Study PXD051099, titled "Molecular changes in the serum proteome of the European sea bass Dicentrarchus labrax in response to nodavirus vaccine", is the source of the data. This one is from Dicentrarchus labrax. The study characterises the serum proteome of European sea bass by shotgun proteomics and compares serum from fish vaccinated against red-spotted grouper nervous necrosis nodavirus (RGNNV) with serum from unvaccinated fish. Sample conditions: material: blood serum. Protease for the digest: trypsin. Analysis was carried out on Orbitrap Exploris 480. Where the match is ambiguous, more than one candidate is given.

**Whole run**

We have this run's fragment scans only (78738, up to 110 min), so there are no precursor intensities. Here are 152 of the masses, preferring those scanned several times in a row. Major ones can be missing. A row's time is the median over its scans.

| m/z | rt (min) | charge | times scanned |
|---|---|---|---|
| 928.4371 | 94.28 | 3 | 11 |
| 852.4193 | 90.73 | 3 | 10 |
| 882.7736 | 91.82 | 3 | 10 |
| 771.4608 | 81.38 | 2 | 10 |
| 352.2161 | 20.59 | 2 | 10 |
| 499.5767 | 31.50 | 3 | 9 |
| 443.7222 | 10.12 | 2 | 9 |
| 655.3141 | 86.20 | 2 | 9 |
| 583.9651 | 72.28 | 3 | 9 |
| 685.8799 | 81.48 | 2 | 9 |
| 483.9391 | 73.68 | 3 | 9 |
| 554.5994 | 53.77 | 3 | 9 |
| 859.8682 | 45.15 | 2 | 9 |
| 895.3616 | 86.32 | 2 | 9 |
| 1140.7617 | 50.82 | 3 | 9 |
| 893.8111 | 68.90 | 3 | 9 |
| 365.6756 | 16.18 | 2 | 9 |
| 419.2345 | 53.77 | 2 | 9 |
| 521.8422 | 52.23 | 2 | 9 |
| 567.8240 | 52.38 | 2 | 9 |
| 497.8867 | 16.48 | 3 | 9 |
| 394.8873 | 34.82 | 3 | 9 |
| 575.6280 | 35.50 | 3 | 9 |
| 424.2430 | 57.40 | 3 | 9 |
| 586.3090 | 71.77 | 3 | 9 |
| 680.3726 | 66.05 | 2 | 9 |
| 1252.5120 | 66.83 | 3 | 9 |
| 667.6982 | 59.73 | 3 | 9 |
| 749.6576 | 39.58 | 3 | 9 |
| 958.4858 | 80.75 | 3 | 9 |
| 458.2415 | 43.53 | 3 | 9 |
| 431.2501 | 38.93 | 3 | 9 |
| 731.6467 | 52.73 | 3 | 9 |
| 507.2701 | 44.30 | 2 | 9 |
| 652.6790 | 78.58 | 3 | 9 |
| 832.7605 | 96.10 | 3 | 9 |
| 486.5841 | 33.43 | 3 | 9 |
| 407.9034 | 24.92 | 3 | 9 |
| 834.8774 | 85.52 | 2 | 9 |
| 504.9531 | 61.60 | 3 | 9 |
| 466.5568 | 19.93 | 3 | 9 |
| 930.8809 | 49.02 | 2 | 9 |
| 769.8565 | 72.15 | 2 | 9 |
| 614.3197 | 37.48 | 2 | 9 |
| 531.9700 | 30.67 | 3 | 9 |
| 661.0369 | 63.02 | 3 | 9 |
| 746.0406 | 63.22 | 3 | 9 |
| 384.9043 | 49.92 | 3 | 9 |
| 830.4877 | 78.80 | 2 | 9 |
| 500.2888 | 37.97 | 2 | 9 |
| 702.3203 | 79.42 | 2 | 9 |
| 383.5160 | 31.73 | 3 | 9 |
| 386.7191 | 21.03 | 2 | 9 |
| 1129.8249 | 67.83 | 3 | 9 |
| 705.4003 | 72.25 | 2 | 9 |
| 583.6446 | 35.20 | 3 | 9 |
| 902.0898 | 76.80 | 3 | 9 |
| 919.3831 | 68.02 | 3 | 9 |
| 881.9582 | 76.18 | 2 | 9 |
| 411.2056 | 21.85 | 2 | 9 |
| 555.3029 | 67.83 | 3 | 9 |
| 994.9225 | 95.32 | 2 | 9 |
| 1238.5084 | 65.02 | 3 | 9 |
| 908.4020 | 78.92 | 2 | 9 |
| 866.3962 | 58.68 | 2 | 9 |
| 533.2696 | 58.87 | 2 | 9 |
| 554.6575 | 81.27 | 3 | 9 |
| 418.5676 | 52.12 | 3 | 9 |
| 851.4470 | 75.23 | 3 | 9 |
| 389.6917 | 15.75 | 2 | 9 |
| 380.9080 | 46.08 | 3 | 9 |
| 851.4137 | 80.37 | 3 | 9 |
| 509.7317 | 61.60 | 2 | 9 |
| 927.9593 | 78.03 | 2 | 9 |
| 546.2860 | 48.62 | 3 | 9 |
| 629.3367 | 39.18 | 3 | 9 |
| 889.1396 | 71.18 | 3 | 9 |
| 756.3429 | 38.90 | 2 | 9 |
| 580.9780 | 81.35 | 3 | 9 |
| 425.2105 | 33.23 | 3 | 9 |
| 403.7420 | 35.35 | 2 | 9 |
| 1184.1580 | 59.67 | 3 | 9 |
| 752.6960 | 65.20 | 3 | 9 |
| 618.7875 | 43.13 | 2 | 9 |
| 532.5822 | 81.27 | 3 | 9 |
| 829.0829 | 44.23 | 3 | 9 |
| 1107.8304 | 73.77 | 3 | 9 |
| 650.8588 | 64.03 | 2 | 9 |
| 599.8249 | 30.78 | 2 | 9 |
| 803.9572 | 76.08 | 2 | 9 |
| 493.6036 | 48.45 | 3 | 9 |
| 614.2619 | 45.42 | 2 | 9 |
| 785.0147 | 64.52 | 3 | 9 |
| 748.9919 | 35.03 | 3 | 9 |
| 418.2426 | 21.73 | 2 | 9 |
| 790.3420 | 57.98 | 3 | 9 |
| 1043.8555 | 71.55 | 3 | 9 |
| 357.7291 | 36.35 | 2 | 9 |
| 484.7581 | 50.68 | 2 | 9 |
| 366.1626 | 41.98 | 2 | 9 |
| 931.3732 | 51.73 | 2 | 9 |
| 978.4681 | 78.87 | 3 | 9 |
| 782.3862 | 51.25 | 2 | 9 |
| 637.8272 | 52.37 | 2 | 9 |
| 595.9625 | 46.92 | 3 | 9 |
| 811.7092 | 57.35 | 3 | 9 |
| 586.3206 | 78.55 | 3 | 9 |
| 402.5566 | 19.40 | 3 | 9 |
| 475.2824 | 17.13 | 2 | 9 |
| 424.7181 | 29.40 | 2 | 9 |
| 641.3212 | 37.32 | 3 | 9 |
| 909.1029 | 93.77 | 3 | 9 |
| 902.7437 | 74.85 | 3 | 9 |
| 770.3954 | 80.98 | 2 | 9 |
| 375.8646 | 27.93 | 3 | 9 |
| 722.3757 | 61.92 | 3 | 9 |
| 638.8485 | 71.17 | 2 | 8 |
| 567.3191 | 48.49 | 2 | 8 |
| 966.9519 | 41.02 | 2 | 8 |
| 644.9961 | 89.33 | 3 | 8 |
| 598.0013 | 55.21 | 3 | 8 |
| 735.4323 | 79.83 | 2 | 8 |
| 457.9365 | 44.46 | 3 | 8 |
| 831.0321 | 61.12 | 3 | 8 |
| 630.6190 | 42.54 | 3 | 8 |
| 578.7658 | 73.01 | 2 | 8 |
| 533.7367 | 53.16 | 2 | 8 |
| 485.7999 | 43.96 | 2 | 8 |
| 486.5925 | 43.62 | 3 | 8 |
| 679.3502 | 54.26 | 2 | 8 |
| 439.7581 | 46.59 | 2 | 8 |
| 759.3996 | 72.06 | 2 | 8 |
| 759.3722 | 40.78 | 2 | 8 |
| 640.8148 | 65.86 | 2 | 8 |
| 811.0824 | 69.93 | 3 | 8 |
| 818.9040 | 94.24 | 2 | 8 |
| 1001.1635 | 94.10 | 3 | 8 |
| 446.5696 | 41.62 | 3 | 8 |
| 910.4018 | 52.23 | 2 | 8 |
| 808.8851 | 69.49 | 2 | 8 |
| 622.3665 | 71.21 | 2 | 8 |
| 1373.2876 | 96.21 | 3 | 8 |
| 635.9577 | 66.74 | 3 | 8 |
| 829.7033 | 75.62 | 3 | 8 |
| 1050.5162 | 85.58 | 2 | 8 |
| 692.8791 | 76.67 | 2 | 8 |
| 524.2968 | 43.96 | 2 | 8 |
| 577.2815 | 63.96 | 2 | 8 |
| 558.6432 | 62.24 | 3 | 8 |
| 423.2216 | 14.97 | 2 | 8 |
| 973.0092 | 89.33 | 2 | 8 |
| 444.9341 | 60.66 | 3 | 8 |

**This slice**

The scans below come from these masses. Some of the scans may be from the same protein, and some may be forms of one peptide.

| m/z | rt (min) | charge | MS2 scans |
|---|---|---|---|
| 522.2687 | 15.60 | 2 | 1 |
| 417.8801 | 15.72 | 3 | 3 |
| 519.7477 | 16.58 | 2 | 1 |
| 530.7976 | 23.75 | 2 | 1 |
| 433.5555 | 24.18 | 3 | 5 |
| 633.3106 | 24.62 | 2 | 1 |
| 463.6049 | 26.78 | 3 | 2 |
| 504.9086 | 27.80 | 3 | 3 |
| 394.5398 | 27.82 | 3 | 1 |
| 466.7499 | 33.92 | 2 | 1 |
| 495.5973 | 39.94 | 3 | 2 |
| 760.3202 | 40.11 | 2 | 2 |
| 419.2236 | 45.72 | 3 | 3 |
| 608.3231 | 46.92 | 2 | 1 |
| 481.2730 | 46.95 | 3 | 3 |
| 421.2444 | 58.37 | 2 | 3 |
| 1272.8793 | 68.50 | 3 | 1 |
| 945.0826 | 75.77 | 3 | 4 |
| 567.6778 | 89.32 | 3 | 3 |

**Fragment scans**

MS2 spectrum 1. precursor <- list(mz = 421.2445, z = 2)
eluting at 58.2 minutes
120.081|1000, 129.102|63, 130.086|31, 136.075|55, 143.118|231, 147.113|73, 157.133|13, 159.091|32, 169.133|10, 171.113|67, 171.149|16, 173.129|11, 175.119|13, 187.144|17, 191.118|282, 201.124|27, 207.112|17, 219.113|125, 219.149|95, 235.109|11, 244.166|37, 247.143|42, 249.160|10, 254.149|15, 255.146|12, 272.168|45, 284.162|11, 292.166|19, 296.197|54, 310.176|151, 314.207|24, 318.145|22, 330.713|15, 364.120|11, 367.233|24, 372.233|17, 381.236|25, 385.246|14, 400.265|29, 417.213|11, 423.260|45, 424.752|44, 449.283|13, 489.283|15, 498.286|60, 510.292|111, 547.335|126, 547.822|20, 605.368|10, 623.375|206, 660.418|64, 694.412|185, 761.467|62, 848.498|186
Peak identities:
ion	m/z
imm. F	120.081
a2	191.118
y5	623.375
y6	694.412
y2	310.176
b2	219.113
y4	510.292
y1	147.113
y1-H2O	129.102
imm. Y	136.075
int LSL-H2O	296.197
y3	423.260
y1-NH3	130.086
int LS	201.124
int LSL	314.207
y2-H2O	292.166
int ALSL	385.246
int LS-CO	173.129
y5-H2O	605.368
Top hit: FALSLYK, probability 99%

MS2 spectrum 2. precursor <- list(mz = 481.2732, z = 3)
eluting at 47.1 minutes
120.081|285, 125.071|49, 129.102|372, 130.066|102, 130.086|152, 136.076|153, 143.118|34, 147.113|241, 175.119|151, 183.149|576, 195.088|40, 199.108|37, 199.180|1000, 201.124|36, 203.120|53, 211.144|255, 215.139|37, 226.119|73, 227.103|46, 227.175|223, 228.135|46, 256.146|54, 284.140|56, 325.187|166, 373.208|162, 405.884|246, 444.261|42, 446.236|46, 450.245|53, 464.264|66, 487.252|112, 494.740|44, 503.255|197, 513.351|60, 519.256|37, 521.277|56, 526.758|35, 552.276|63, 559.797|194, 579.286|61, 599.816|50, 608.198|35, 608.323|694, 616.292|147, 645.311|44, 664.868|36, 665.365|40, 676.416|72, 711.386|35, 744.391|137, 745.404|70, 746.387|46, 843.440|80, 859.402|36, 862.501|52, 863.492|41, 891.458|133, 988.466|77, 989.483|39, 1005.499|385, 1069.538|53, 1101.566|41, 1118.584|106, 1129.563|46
Peak identities:
ion	m/z
a2	199.180
y10^2	608.323
int LP-CO	183.149
y8	1005.499
y1-H2O	129.102
imm. F	120.081
int LP	211.144
y10^3	405.884
y1	147.113
b2	227.175
y8^2	503.255
y9^2	559.797
int PLN	325.187
y3	373.208
y1-NH3	130.086
y5	616.292
y6	744.391
y7	891.458
y4	487.252
y9	1118.584
y2-NH3^2	130.066
y8-NH3	988.466
y10-NH3^2	599.816
y7^2	446.236
int LN	228.135
int PE	227.103
y8-NH3^2	494.740
y9-NH3	1101.566
y11^2 13C	665.365
int PE-CO	199.108
int NFKE	519.256
y11^2	664.868
Top hit: LLPLNFKENPEK, probability 99%

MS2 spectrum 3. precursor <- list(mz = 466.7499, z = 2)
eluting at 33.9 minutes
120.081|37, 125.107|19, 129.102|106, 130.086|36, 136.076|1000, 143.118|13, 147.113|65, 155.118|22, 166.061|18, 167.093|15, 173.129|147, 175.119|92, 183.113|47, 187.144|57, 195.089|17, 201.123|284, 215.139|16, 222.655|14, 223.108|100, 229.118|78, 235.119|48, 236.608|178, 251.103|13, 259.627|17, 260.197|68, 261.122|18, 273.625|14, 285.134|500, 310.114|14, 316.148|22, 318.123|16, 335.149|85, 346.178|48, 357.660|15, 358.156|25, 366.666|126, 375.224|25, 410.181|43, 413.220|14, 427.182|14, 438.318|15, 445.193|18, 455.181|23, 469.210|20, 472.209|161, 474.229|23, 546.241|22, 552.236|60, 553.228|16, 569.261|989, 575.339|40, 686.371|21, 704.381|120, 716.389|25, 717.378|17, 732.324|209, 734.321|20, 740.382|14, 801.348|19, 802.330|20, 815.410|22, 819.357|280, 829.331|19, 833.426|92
Peak identities:
ion	m/z
a2	201.123
y6	704.381
y1-H2O	129.102
y7	833.426
b2	229.118
y2	260.197
y1	147.113
y5	575.339
y1-NH3	130.086
y3	375.224
y7-H2O	815.410
y6-H2O	686.371
b4	445.193
b4-H2O	427.182
Top hit: VEESLDLK, probability 99%

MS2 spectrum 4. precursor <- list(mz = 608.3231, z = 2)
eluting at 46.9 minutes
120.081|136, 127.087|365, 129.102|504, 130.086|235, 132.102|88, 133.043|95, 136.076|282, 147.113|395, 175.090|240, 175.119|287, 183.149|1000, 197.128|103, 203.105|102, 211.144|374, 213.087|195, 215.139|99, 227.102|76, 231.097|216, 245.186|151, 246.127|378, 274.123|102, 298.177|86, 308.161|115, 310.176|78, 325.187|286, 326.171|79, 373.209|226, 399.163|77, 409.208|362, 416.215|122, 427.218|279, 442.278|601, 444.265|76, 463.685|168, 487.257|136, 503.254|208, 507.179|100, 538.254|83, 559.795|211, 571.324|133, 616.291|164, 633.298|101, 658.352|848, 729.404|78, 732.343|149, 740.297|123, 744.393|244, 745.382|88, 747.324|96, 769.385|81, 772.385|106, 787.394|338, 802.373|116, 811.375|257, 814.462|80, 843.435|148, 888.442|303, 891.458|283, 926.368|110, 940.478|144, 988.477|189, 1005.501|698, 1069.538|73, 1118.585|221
Relative to scan 2, this peptide measures about 226.17 Da lighter. Recurring here: scan 2's y4, y5, y6, y7, y8, y8^2, y9 and y9^2.
Peak identities:
ion	m/z
a2	183.149
y8	1005.501
y1-H2O	129.102
y1	147.113
b2	211.144
b3	325.187
y7	891.458
y6	744.393
y1-NH3	130.086
y3	373.209
y9	1118.585
y9^2	559.795
y8^2	503.254
y8-NH3	988.477
y5	616.291
b7	843.435
y4	487.257
imm. F	120.081
b3-NH3	308.161
int PE	227.102
b9	1069.538
Top hit: PLNFKENPEK, probability 99%

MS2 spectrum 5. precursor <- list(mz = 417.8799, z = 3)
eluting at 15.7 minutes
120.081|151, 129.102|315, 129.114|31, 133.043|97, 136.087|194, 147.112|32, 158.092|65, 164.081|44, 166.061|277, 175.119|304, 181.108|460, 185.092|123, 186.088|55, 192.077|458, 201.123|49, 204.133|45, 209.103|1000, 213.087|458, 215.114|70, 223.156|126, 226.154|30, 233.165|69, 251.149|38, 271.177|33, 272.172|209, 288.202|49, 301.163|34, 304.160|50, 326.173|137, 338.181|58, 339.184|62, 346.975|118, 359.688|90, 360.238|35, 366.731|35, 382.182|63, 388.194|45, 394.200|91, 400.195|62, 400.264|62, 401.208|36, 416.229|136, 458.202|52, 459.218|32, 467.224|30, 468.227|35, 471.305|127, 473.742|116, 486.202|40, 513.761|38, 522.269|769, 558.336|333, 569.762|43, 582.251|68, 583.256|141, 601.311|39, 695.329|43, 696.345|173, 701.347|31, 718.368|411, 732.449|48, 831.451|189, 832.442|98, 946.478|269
Peak identities:
ion	m/z
b2	209.103
y9^2	522.269
a2	181.108
int PD	213.087
y6	718.368
y5	558.336
y1	175.119
y8	946.478
y2	272.172
y7	831.451
int PDI	326.173
y7^2	416.229
y4	471.305
int PD-CO	185.092
y8^2	473.742
imm. C(cam)	133.043
y10^3	394.200
y6^2	359.688
y1-NH3	158.092
y3	400.264
int PDIC[Carbamidomethyl]	486.202
imm. R	129.114
y6-NH3	701.347
int KP	226.154
Top hit: AHPDIC[Carbamidomethyl]SAKPR, probability 99%

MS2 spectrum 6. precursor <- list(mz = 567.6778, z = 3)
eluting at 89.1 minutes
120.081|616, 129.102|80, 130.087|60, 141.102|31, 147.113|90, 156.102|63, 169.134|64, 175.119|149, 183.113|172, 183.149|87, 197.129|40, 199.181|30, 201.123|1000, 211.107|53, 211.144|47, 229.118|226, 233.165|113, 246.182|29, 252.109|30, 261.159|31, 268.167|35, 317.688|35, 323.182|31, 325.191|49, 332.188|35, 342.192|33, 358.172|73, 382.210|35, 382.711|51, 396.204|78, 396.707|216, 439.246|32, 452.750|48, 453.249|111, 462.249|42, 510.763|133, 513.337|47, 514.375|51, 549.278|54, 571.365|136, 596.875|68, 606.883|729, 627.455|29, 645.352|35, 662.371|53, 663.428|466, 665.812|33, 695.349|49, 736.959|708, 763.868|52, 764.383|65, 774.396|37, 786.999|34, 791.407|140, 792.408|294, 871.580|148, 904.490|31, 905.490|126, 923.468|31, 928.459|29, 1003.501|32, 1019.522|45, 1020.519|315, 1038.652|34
Peak identities:
ion	m/z
a2	201.123
y10^2	606.883
y12^2	736.959
imm. F	120.081
y11^2	663.428
b2	229.118
y1	175.119
y7	871.580
y9^2	571.365
int FL-CO	233.165
b2-H2O	211.107
y4	514.375
int FL	261.159
y5	627.455
Top hit: EVFLANRPFLLLIR, probability 99%

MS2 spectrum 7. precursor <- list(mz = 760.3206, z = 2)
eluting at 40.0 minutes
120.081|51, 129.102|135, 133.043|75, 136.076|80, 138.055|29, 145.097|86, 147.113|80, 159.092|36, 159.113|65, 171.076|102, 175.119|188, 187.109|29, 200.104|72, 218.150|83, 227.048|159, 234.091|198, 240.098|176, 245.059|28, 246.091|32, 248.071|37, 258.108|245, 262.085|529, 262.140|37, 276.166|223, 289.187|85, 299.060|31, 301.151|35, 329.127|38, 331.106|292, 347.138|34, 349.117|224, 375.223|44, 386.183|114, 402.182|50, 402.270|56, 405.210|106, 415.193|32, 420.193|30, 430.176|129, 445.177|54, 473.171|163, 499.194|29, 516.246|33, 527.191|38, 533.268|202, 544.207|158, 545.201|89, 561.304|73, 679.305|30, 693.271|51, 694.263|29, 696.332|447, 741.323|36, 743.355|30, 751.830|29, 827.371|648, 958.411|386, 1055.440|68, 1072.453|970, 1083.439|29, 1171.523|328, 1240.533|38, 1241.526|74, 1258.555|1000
Peak identities:
ion	m/z
y10	1258.555
y8	1072.453
y6	827.371
b2	262.085
y5	696.332
y7	958.411
y9	1171.523
b3-H2O	331.106
int QE	258.108
b3	349.117
y2	276.166
y4	533.268
a2	234.091
y1	175.119
int QE-H2O	240.098
b4-H2O	430.176
y3	405.210
b5-NH3	545.201
imm. Y	136.076
imm. C(cam)	133.043
y10-NH3	1241.526
int SV-CO	159.113
b6	693.271
int C[Carbamidomethyl]SV-H2O	329.127
y10-H2O	1240.533
int C[Carbamidomethyl]S	248.071
int SVN	301.151
int C[Carbamidomethyl]SV	347.138
y4-NH3	516.246
int NM	246.091
y5-NH3	679.305
int SV	187.109
Top hit: TC[Carbamidomethyl]SVNMMYQETR, probability 99%

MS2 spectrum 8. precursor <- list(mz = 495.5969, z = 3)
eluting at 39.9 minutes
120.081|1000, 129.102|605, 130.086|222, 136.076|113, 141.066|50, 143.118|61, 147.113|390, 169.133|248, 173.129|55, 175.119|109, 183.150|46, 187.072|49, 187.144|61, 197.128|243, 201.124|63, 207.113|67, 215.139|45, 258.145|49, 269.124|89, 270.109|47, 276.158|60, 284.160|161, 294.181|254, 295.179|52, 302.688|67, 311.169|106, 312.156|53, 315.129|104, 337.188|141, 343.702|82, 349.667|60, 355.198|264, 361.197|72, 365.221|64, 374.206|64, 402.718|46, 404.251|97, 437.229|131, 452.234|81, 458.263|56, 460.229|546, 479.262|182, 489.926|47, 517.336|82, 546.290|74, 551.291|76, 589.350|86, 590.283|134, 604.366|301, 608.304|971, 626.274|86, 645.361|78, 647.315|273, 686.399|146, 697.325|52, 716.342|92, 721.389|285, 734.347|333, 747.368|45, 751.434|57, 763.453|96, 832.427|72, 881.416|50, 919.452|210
Peak identities:
ion	m/z
imm. F	120.081
y1-H2O	129.102
y1	147.113
b6	734.347
y5	604.366
b5	647.315
y1-NH3	130.086
y3	404.251
b6-H2O	716.342
y4	517.336
y5^2	302.688
y2	276.158
y6	751.434
int SLKE	458.263
b7	881.416
y2-H2O	258.145
p-NH3^3	489.926
Top hit: FRVEDSFSLKEK, probability 99%

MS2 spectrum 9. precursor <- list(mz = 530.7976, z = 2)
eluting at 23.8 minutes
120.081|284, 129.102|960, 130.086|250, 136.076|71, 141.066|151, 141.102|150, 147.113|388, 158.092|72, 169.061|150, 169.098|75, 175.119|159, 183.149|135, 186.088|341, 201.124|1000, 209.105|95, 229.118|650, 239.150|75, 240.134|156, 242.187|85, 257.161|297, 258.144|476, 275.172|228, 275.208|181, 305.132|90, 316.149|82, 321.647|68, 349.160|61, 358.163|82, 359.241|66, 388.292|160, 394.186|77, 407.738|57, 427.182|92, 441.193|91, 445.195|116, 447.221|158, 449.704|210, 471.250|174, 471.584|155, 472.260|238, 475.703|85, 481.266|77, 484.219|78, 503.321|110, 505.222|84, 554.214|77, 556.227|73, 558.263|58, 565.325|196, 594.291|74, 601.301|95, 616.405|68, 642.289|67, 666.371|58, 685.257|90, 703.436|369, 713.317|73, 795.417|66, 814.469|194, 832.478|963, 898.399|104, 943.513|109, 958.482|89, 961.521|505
Against scan 3, the neutral mass is about 128.10 Da heavier. Shared peaks include scan 3's b2, b4 and y1. Shifted by that mass: that scan's y2 to 388.292 (y3 here), y3 to 503.321 (y4 here), y5 to 703.436 (y6 here), y6 to 832.478 (y7 here), y7 to 961.521 (y8 here).
Peak identities:
ion	m/z
a2	201.124
y7	832.478
y1-H2O	129.102
b2	229.118
y8	961.521
y1	147.113
y6	703.436
y1-NH3	130.086
y8-H2O^2	472.260
y7-H2O	814.469
y2	275.208
y3	388.292
b4	445.195
y4	503.321
y8-H2O	943.513
b4-H2O	427.182
int LK	242.187
b3	358.163
int SLD	316.149
y8^2	481.266
y5	616.405
y7-H2O^2	407.738
Top hit: VEESLDLKK, probability 99%

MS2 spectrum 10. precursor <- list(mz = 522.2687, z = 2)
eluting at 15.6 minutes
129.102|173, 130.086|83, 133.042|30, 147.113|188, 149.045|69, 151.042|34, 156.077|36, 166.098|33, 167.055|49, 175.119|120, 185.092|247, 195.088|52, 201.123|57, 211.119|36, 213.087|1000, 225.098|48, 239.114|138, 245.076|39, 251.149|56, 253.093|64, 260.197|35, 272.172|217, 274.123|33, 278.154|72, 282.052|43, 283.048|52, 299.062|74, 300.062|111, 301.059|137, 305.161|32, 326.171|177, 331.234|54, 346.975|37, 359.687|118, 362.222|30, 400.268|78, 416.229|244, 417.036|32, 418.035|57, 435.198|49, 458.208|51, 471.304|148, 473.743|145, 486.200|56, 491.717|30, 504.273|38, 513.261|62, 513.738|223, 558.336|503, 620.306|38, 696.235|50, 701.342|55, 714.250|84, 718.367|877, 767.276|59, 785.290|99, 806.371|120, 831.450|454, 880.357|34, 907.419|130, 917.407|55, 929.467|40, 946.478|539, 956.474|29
Compared with scan 5, this peptide measures about 208.10 Da lighter. Recurring here: that scan's y4, y5, y6, y6^2, y7, y7^2, y8 and y8^2.
Peak identities:
ion	m/z
b2	213.087
y6	718.367
y8	946.478
y5	558.336
y7	831.450
a2	185.092
y7^2	416.229
y2	272.172
b3	326.171
y4	471.304
y8^2	473.743
y1	175.119
y6^2	359.687
y3	400.268
p-H2O^2	513.261
b4	486.200
y6-NH3	701.342
a4	458.208
int IC[Carbamidomethyl]	274.123
imm. C(cam)	133.042
Top hit: PDIC[Carbamidomethyl]SAKPR, probability 99%

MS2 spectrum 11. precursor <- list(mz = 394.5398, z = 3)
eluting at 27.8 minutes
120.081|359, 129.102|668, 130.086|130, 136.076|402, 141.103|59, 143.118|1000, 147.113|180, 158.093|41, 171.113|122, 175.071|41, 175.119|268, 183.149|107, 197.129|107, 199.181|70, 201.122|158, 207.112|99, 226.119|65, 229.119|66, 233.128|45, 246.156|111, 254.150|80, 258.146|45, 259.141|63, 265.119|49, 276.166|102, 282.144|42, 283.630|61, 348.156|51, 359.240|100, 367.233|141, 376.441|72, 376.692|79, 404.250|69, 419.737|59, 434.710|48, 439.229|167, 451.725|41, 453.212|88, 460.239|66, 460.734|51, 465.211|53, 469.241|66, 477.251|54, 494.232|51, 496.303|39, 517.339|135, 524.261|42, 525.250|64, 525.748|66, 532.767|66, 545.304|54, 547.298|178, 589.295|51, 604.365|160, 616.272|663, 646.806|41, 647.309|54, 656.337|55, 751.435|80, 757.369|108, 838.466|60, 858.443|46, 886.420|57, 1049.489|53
Relative to scan 8, this peptide measures about 303.17 Da lighter. The peaks in common include scan 8's y1, y3, y4, y5 and y6.
Peak identities:
ion	m/z
y1-H2O	129.102
imm. F	120.081
y1	147.113
y5	604.365
a2	201.122
y4	517.339
y1-NH3	130.086
y6	751.435
y3	404.250
b2	229.119
y9-H2O^2	532.767
y7	838.466
y7^2	419.737
y8^2	477.251
y2-H2O	258.146
Top hit: VEDSFSLKEK, probability 99%

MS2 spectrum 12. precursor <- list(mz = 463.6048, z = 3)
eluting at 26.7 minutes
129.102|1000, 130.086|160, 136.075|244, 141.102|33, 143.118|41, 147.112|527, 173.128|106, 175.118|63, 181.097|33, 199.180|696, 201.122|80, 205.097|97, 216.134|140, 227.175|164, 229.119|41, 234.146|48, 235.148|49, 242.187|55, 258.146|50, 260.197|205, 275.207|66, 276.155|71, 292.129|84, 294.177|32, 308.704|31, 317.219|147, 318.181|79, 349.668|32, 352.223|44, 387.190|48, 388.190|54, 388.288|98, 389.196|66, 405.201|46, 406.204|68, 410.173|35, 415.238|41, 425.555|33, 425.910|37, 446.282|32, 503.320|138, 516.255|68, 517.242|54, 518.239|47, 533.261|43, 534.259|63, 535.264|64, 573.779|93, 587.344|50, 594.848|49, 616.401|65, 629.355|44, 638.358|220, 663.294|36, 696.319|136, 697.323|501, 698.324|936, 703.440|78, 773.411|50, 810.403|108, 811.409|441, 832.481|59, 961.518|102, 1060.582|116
Relative to scan 9, the neutral mass is about 328.21 Da heavier. The peaks in common include scan 9's y1, y2, y3, y4, y5, y6, y7 and y8. Moved by the same mass: scan 9's b4 to 773.411 (b7 here).
Peak identities:
ion	m/z
y1-H2O	129.102
y1	147.112
y11^2	638.358
y1-NH3	130.086
y4	503.320
y9	1060.582
a2	173.128
y8	961.518
y3	388.288
b2	201.122
y6	703.440
y2	275.207
y5	616.401
y7	832.481
b7	773.411
y10^2	594.848
y11-H2O^2	629.355
y6^2	352.223
y11^3	425.910
y5^2	308.704
Top hit: LSKVEESLDLKK, probability 99%

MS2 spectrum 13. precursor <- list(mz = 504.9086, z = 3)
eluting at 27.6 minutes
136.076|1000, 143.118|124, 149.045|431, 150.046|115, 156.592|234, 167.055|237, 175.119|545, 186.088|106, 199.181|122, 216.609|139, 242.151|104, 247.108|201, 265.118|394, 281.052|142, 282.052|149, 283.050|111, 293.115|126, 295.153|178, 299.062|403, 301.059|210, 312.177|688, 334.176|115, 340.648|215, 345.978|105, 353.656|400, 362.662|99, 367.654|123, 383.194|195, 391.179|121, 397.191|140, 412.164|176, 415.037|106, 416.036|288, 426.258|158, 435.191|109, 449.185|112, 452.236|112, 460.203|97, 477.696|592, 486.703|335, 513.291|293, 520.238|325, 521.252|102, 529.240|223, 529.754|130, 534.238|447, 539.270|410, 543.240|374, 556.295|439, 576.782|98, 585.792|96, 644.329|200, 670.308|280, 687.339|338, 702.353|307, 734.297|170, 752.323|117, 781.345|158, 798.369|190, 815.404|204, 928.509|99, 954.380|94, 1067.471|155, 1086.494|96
Peak identities: nothing assigned
Top hit: no confident match

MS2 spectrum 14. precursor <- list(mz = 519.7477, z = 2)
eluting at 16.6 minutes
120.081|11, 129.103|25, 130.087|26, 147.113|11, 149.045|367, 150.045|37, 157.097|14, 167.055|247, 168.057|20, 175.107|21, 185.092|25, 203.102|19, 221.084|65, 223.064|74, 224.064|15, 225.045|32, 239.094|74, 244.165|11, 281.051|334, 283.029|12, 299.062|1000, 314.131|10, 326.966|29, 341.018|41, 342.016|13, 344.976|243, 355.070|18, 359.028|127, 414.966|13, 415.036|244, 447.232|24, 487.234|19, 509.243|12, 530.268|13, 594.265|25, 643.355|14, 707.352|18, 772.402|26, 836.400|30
Peak identities:
ion	m/z
y7	836.400
y5	594.265
b2-H2O	185.092
y4	447.232
a2	175.107
b2	203.102
y6	707.352
y6-CH4SO	643.355
y5-CH4SO	530.268
b3-H2O	314.131
Top hit: TTELM[Oxidation]SANR, probability 90%

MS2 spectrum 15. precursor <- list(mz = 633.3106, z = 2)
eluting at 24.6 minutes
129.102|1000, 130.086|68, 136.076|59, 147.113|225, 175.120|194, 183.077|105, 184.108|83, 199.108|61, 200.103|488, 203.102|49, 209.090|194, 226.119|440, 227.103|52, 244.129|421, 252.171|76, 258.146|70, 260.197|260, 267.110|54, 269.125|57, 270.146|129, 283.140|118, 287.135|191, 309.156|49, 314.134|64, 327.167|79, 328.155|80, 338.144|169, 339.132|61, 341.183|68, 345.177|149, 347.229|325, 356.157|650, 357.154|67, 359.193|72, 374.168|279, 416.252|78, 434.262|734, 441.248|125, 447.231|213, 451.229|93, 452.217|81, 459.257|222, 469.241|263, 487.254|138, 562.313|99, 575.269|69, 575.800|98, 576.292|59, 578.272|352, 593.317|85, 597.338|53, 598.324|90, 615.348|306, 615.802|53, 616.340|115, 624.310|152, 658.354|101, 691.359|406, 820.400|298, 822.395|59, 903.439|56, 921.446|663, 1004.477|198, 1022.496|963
Peak identities:
ion	m/z
y9	1022.496
y8	921.446
b2-H2O	226.119
b2	244.129
y6	691.359
y5	578.272
y7	820.400
y4	447.231
y9-H2O	1004.477
y1	175.120
p-H2O^2	624.310
b3	345.177
y10^2	575.800
y8-H2O^2	452.217
b3-NH3	328.155
b3-H2O	327.167
b5	575.269
y8-H2O	903.439
b2-NH3	227.103
Top hit: DKTTELMSANR, probability 99%

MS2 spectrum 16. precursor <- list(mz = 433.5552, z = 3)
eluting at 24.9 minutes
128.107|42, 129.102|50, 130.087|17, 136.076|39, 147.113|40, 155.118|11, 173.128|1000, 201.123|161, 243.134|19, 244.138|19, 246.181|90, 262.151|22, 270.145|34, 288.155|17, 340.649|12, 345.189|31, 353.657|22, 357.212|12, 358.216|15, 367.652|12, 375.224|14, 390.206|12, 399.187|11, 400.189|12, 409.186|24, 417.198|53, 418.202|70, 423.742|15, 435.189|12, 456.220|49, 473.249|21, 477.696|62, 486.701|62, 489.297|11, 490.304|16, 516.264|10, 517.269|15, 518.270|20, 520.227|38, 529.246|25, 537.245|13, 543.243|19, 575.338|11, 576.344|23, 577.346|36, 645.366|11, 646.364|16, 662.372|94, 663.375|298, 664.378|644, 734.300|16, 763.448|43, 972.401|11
Compared with scan 3, the neutral mass is about 366.16 Da heavier. Shared peaks include scan 3's y1, y3 and y5.
Peak identities:
ion	m/z
a2	173.128
b2	201.123
y1-H2O	129.102
y1	147.113
b6-H2O^2	353.657
y1-NH3	130.087
y3	375.224
y3-H2O	357.212
y5	575.338
Top hit: LSKVEESLDLK with a calcium ion in place of two protons (+37.947 Da) (unlocalised), probability 50%

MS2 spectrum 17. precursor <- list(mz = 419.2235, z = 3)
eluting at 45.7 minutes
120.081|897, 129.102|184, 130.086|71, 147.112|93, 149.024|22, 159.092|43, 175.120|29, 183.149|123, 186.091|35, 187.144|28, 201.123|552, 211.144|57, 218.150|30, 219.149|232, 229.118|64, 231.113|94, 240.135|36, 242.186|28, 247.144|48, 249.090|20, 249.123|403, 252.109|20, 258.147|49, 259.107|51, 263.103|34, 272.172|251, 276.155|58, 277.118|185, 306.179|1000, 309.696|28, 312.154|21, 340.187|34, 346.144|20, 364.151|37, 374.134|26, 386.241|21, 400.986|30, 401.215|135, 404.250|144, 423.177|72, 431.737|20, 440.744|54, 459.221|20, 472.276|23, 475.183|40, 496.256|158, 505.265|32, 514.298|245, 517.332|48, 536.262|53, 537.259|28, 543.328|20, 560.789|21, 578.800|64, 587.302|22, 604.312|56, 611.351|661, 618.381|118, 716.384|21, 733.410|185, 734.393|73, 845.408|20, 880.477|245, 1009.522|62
Peak identities:
ion	m/z
imm. F	120.081
y7	880.477
a2	219.149
y6	733.410
y1-H2O	129.102
y8-H2O^2	496.256
y3	404.250
y5	618.381
y1	147.112
y1-NH3	130.086
y9^2	578.800
y8	1009.522
y2	276.155
y7^2	440.744
y2-H2O	258.147
y4	517.332
b2	247.144
int FDT	364.151
y8^2	505.265
y5^2	309.696
int TIKE	472.276
y3-H2O	386.241
y6-NH3	716.384
y7-H2O^2	431.737
Top hit: VFEFDTIKEK, probability 99%

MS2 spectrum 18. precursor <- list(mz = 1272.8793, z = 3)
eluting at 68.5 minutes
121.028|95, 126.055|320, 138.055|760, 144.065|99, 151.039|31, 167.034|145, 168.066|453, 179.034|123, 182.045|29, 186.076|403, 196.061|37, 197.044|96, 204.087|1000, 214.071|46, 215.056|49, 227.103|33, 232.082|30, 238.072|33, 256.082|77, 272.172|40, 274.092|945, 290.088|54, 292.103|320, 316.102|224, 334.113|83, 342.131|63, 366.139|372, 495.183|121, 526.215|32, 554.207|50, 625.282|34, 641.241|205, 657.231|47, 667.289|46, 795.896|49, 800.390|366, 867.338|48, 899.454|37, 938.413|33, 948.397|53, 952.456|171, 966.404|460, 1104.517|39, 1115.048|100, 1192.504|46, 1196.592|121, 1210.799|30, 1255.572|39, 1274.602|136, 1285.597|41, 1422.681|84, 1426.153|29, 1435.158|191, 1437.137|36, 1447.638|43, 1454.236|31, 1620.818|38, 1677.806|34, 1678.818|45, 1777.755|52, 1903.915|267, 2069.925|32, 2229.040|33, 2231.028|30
Peak identities:
ion	m/z
HexNAc oxonium	204.087
NeuAc-H2O oxonium	274.092
HexNAc fragment oxonium	138.055
b9	966.404
HexNAc-2H2O oxonium	168.066
HexNAc-H2O oxonium	186.076
HexHexNAc oxonium	366.139
y7	800.390
NeuAc oxonium	292.103
y18	1903.915
b6	641.241
Y0^2	1435.158
y18^2	952.456
y11	1196.592
y21^2	1115.048
HexNAc fragment oxonium	144.065
y13	1422.681
int DPE	342.131
b9-H2O	948.397
int PDPED	554.207
b8	867.338
HexHexNAcNeuAc oxonium	657.231
int PEDPEV	667.289
b11	1192.504
y16 13C	1678.818
b14	1447.638
y24^2	1285.597
y2	272.172
y8	899.454
y16	1677.806
y21	2229.040
int PE	227.103
a9	938.413
b5	526.215
b20	2069.925
Top hit: SPDPEDPEVPEGPTPEPEAVPESTNPR and O-linked sugar of composition HexNAc1Hex1NeuAc2 (+947.323 Da), position not fixed by the fragments, probability 90%

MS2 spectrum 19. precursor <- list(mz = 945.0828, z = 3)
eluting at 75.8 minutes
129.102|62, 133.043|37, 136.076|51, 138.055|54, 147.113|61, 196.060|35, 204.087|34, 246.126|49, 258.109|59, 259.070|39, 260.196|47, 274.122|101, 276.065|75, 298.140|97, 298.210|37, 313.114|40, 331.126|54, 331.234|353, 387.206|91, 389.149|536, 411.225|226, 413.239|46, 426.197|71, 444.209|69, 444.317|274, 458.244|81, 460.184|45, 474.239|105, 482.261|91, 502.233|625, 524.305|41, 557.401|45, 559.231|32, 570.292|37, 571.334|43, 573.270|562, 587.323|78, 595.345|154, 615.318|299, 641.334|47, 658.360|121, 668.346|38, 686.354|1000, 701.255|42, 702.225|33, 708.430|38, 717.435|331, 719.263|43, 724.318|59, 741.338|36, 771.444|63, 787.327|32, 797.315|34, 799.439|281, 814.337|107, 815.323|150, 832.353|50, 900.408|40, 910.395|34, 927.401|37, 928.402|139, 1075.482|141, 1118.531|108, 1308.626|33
Peak identities: nothing assigned
Top hit: no peptide assigned

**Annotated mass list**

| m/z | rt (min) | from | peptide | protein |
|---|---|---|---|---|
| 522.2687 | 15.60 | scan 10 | PDIC[Carbamidomethyl]SAKPR | serpinc1 |
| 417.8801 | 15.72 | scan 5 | AHPDIC[Carbamidomethyl]SAKPR | serpinc1 |
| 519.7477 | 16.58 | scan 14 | TTELM[Oxidation]SANR | serpinc1 |
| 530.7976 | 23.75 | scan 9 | VEESLDLKK | serpinc1 |
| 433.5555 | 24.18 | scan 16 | LSKVEESLDLK and a calcium ion in place of two protons (+37.947 Da), position not fixed by the fragments (uncertain) | serpinc1, if the peptide is right |
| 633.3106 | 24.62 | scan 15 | DKTTELMSANR | serpinc1 |
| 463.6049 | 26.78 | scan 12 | LSKVEESLDLKK | serpinc1 |
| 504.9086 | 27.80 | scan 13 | unlabelled | - |
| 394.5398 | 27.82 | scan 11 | VEDSFSLKEK | serpinc1 |
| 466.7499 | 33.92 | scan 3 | VEESLDLK | serpinc1 |
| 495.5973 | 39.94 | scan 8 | FRVEDSFSLKEK | serpinc1 |
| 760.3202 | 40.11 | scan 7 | TC[Carbamidomethyl]SVNMMYQETR | serpinc1 |
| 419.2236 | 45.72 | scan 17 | VFEFDTIKEK | serpinc1 |
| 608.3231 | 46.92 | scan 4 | PLNFKENPEK | serpinc1 |
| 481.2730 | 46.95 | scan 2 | LLPLNFKENPEK | serpinc1 |
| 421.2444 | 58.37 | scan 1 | FALSLYK | serpinc1 |
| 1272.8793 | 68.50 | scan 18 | SPDPEDPEVPEGPTPEPEAVPESTNPR and O-linked sugar of composition HexNAc1Hex1NeuAc2 (+947.323 Da), position not fixed by the fragments | serpinc1 |
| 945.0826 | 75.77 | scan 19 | unlabelled | - |
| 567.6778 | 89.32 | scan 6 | EVFLANRPFLLLIR | serpinc1 |

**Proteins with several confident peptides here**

- Scans 1, 2, 3, 4, 5, 6, 7, 8, 9, 10, 11, 12, 14, 15, 17 and 18: 16 peptides of Antithrombin-III (serpinc1, A0A8P4GC31). These scans cover residues 19-29, 41-67, 78-84, 125-134, 155-165, 190-201, 266-277, 313-324, 344-355 and 421-434 of its 453 residues. Scan 16 may belong here too.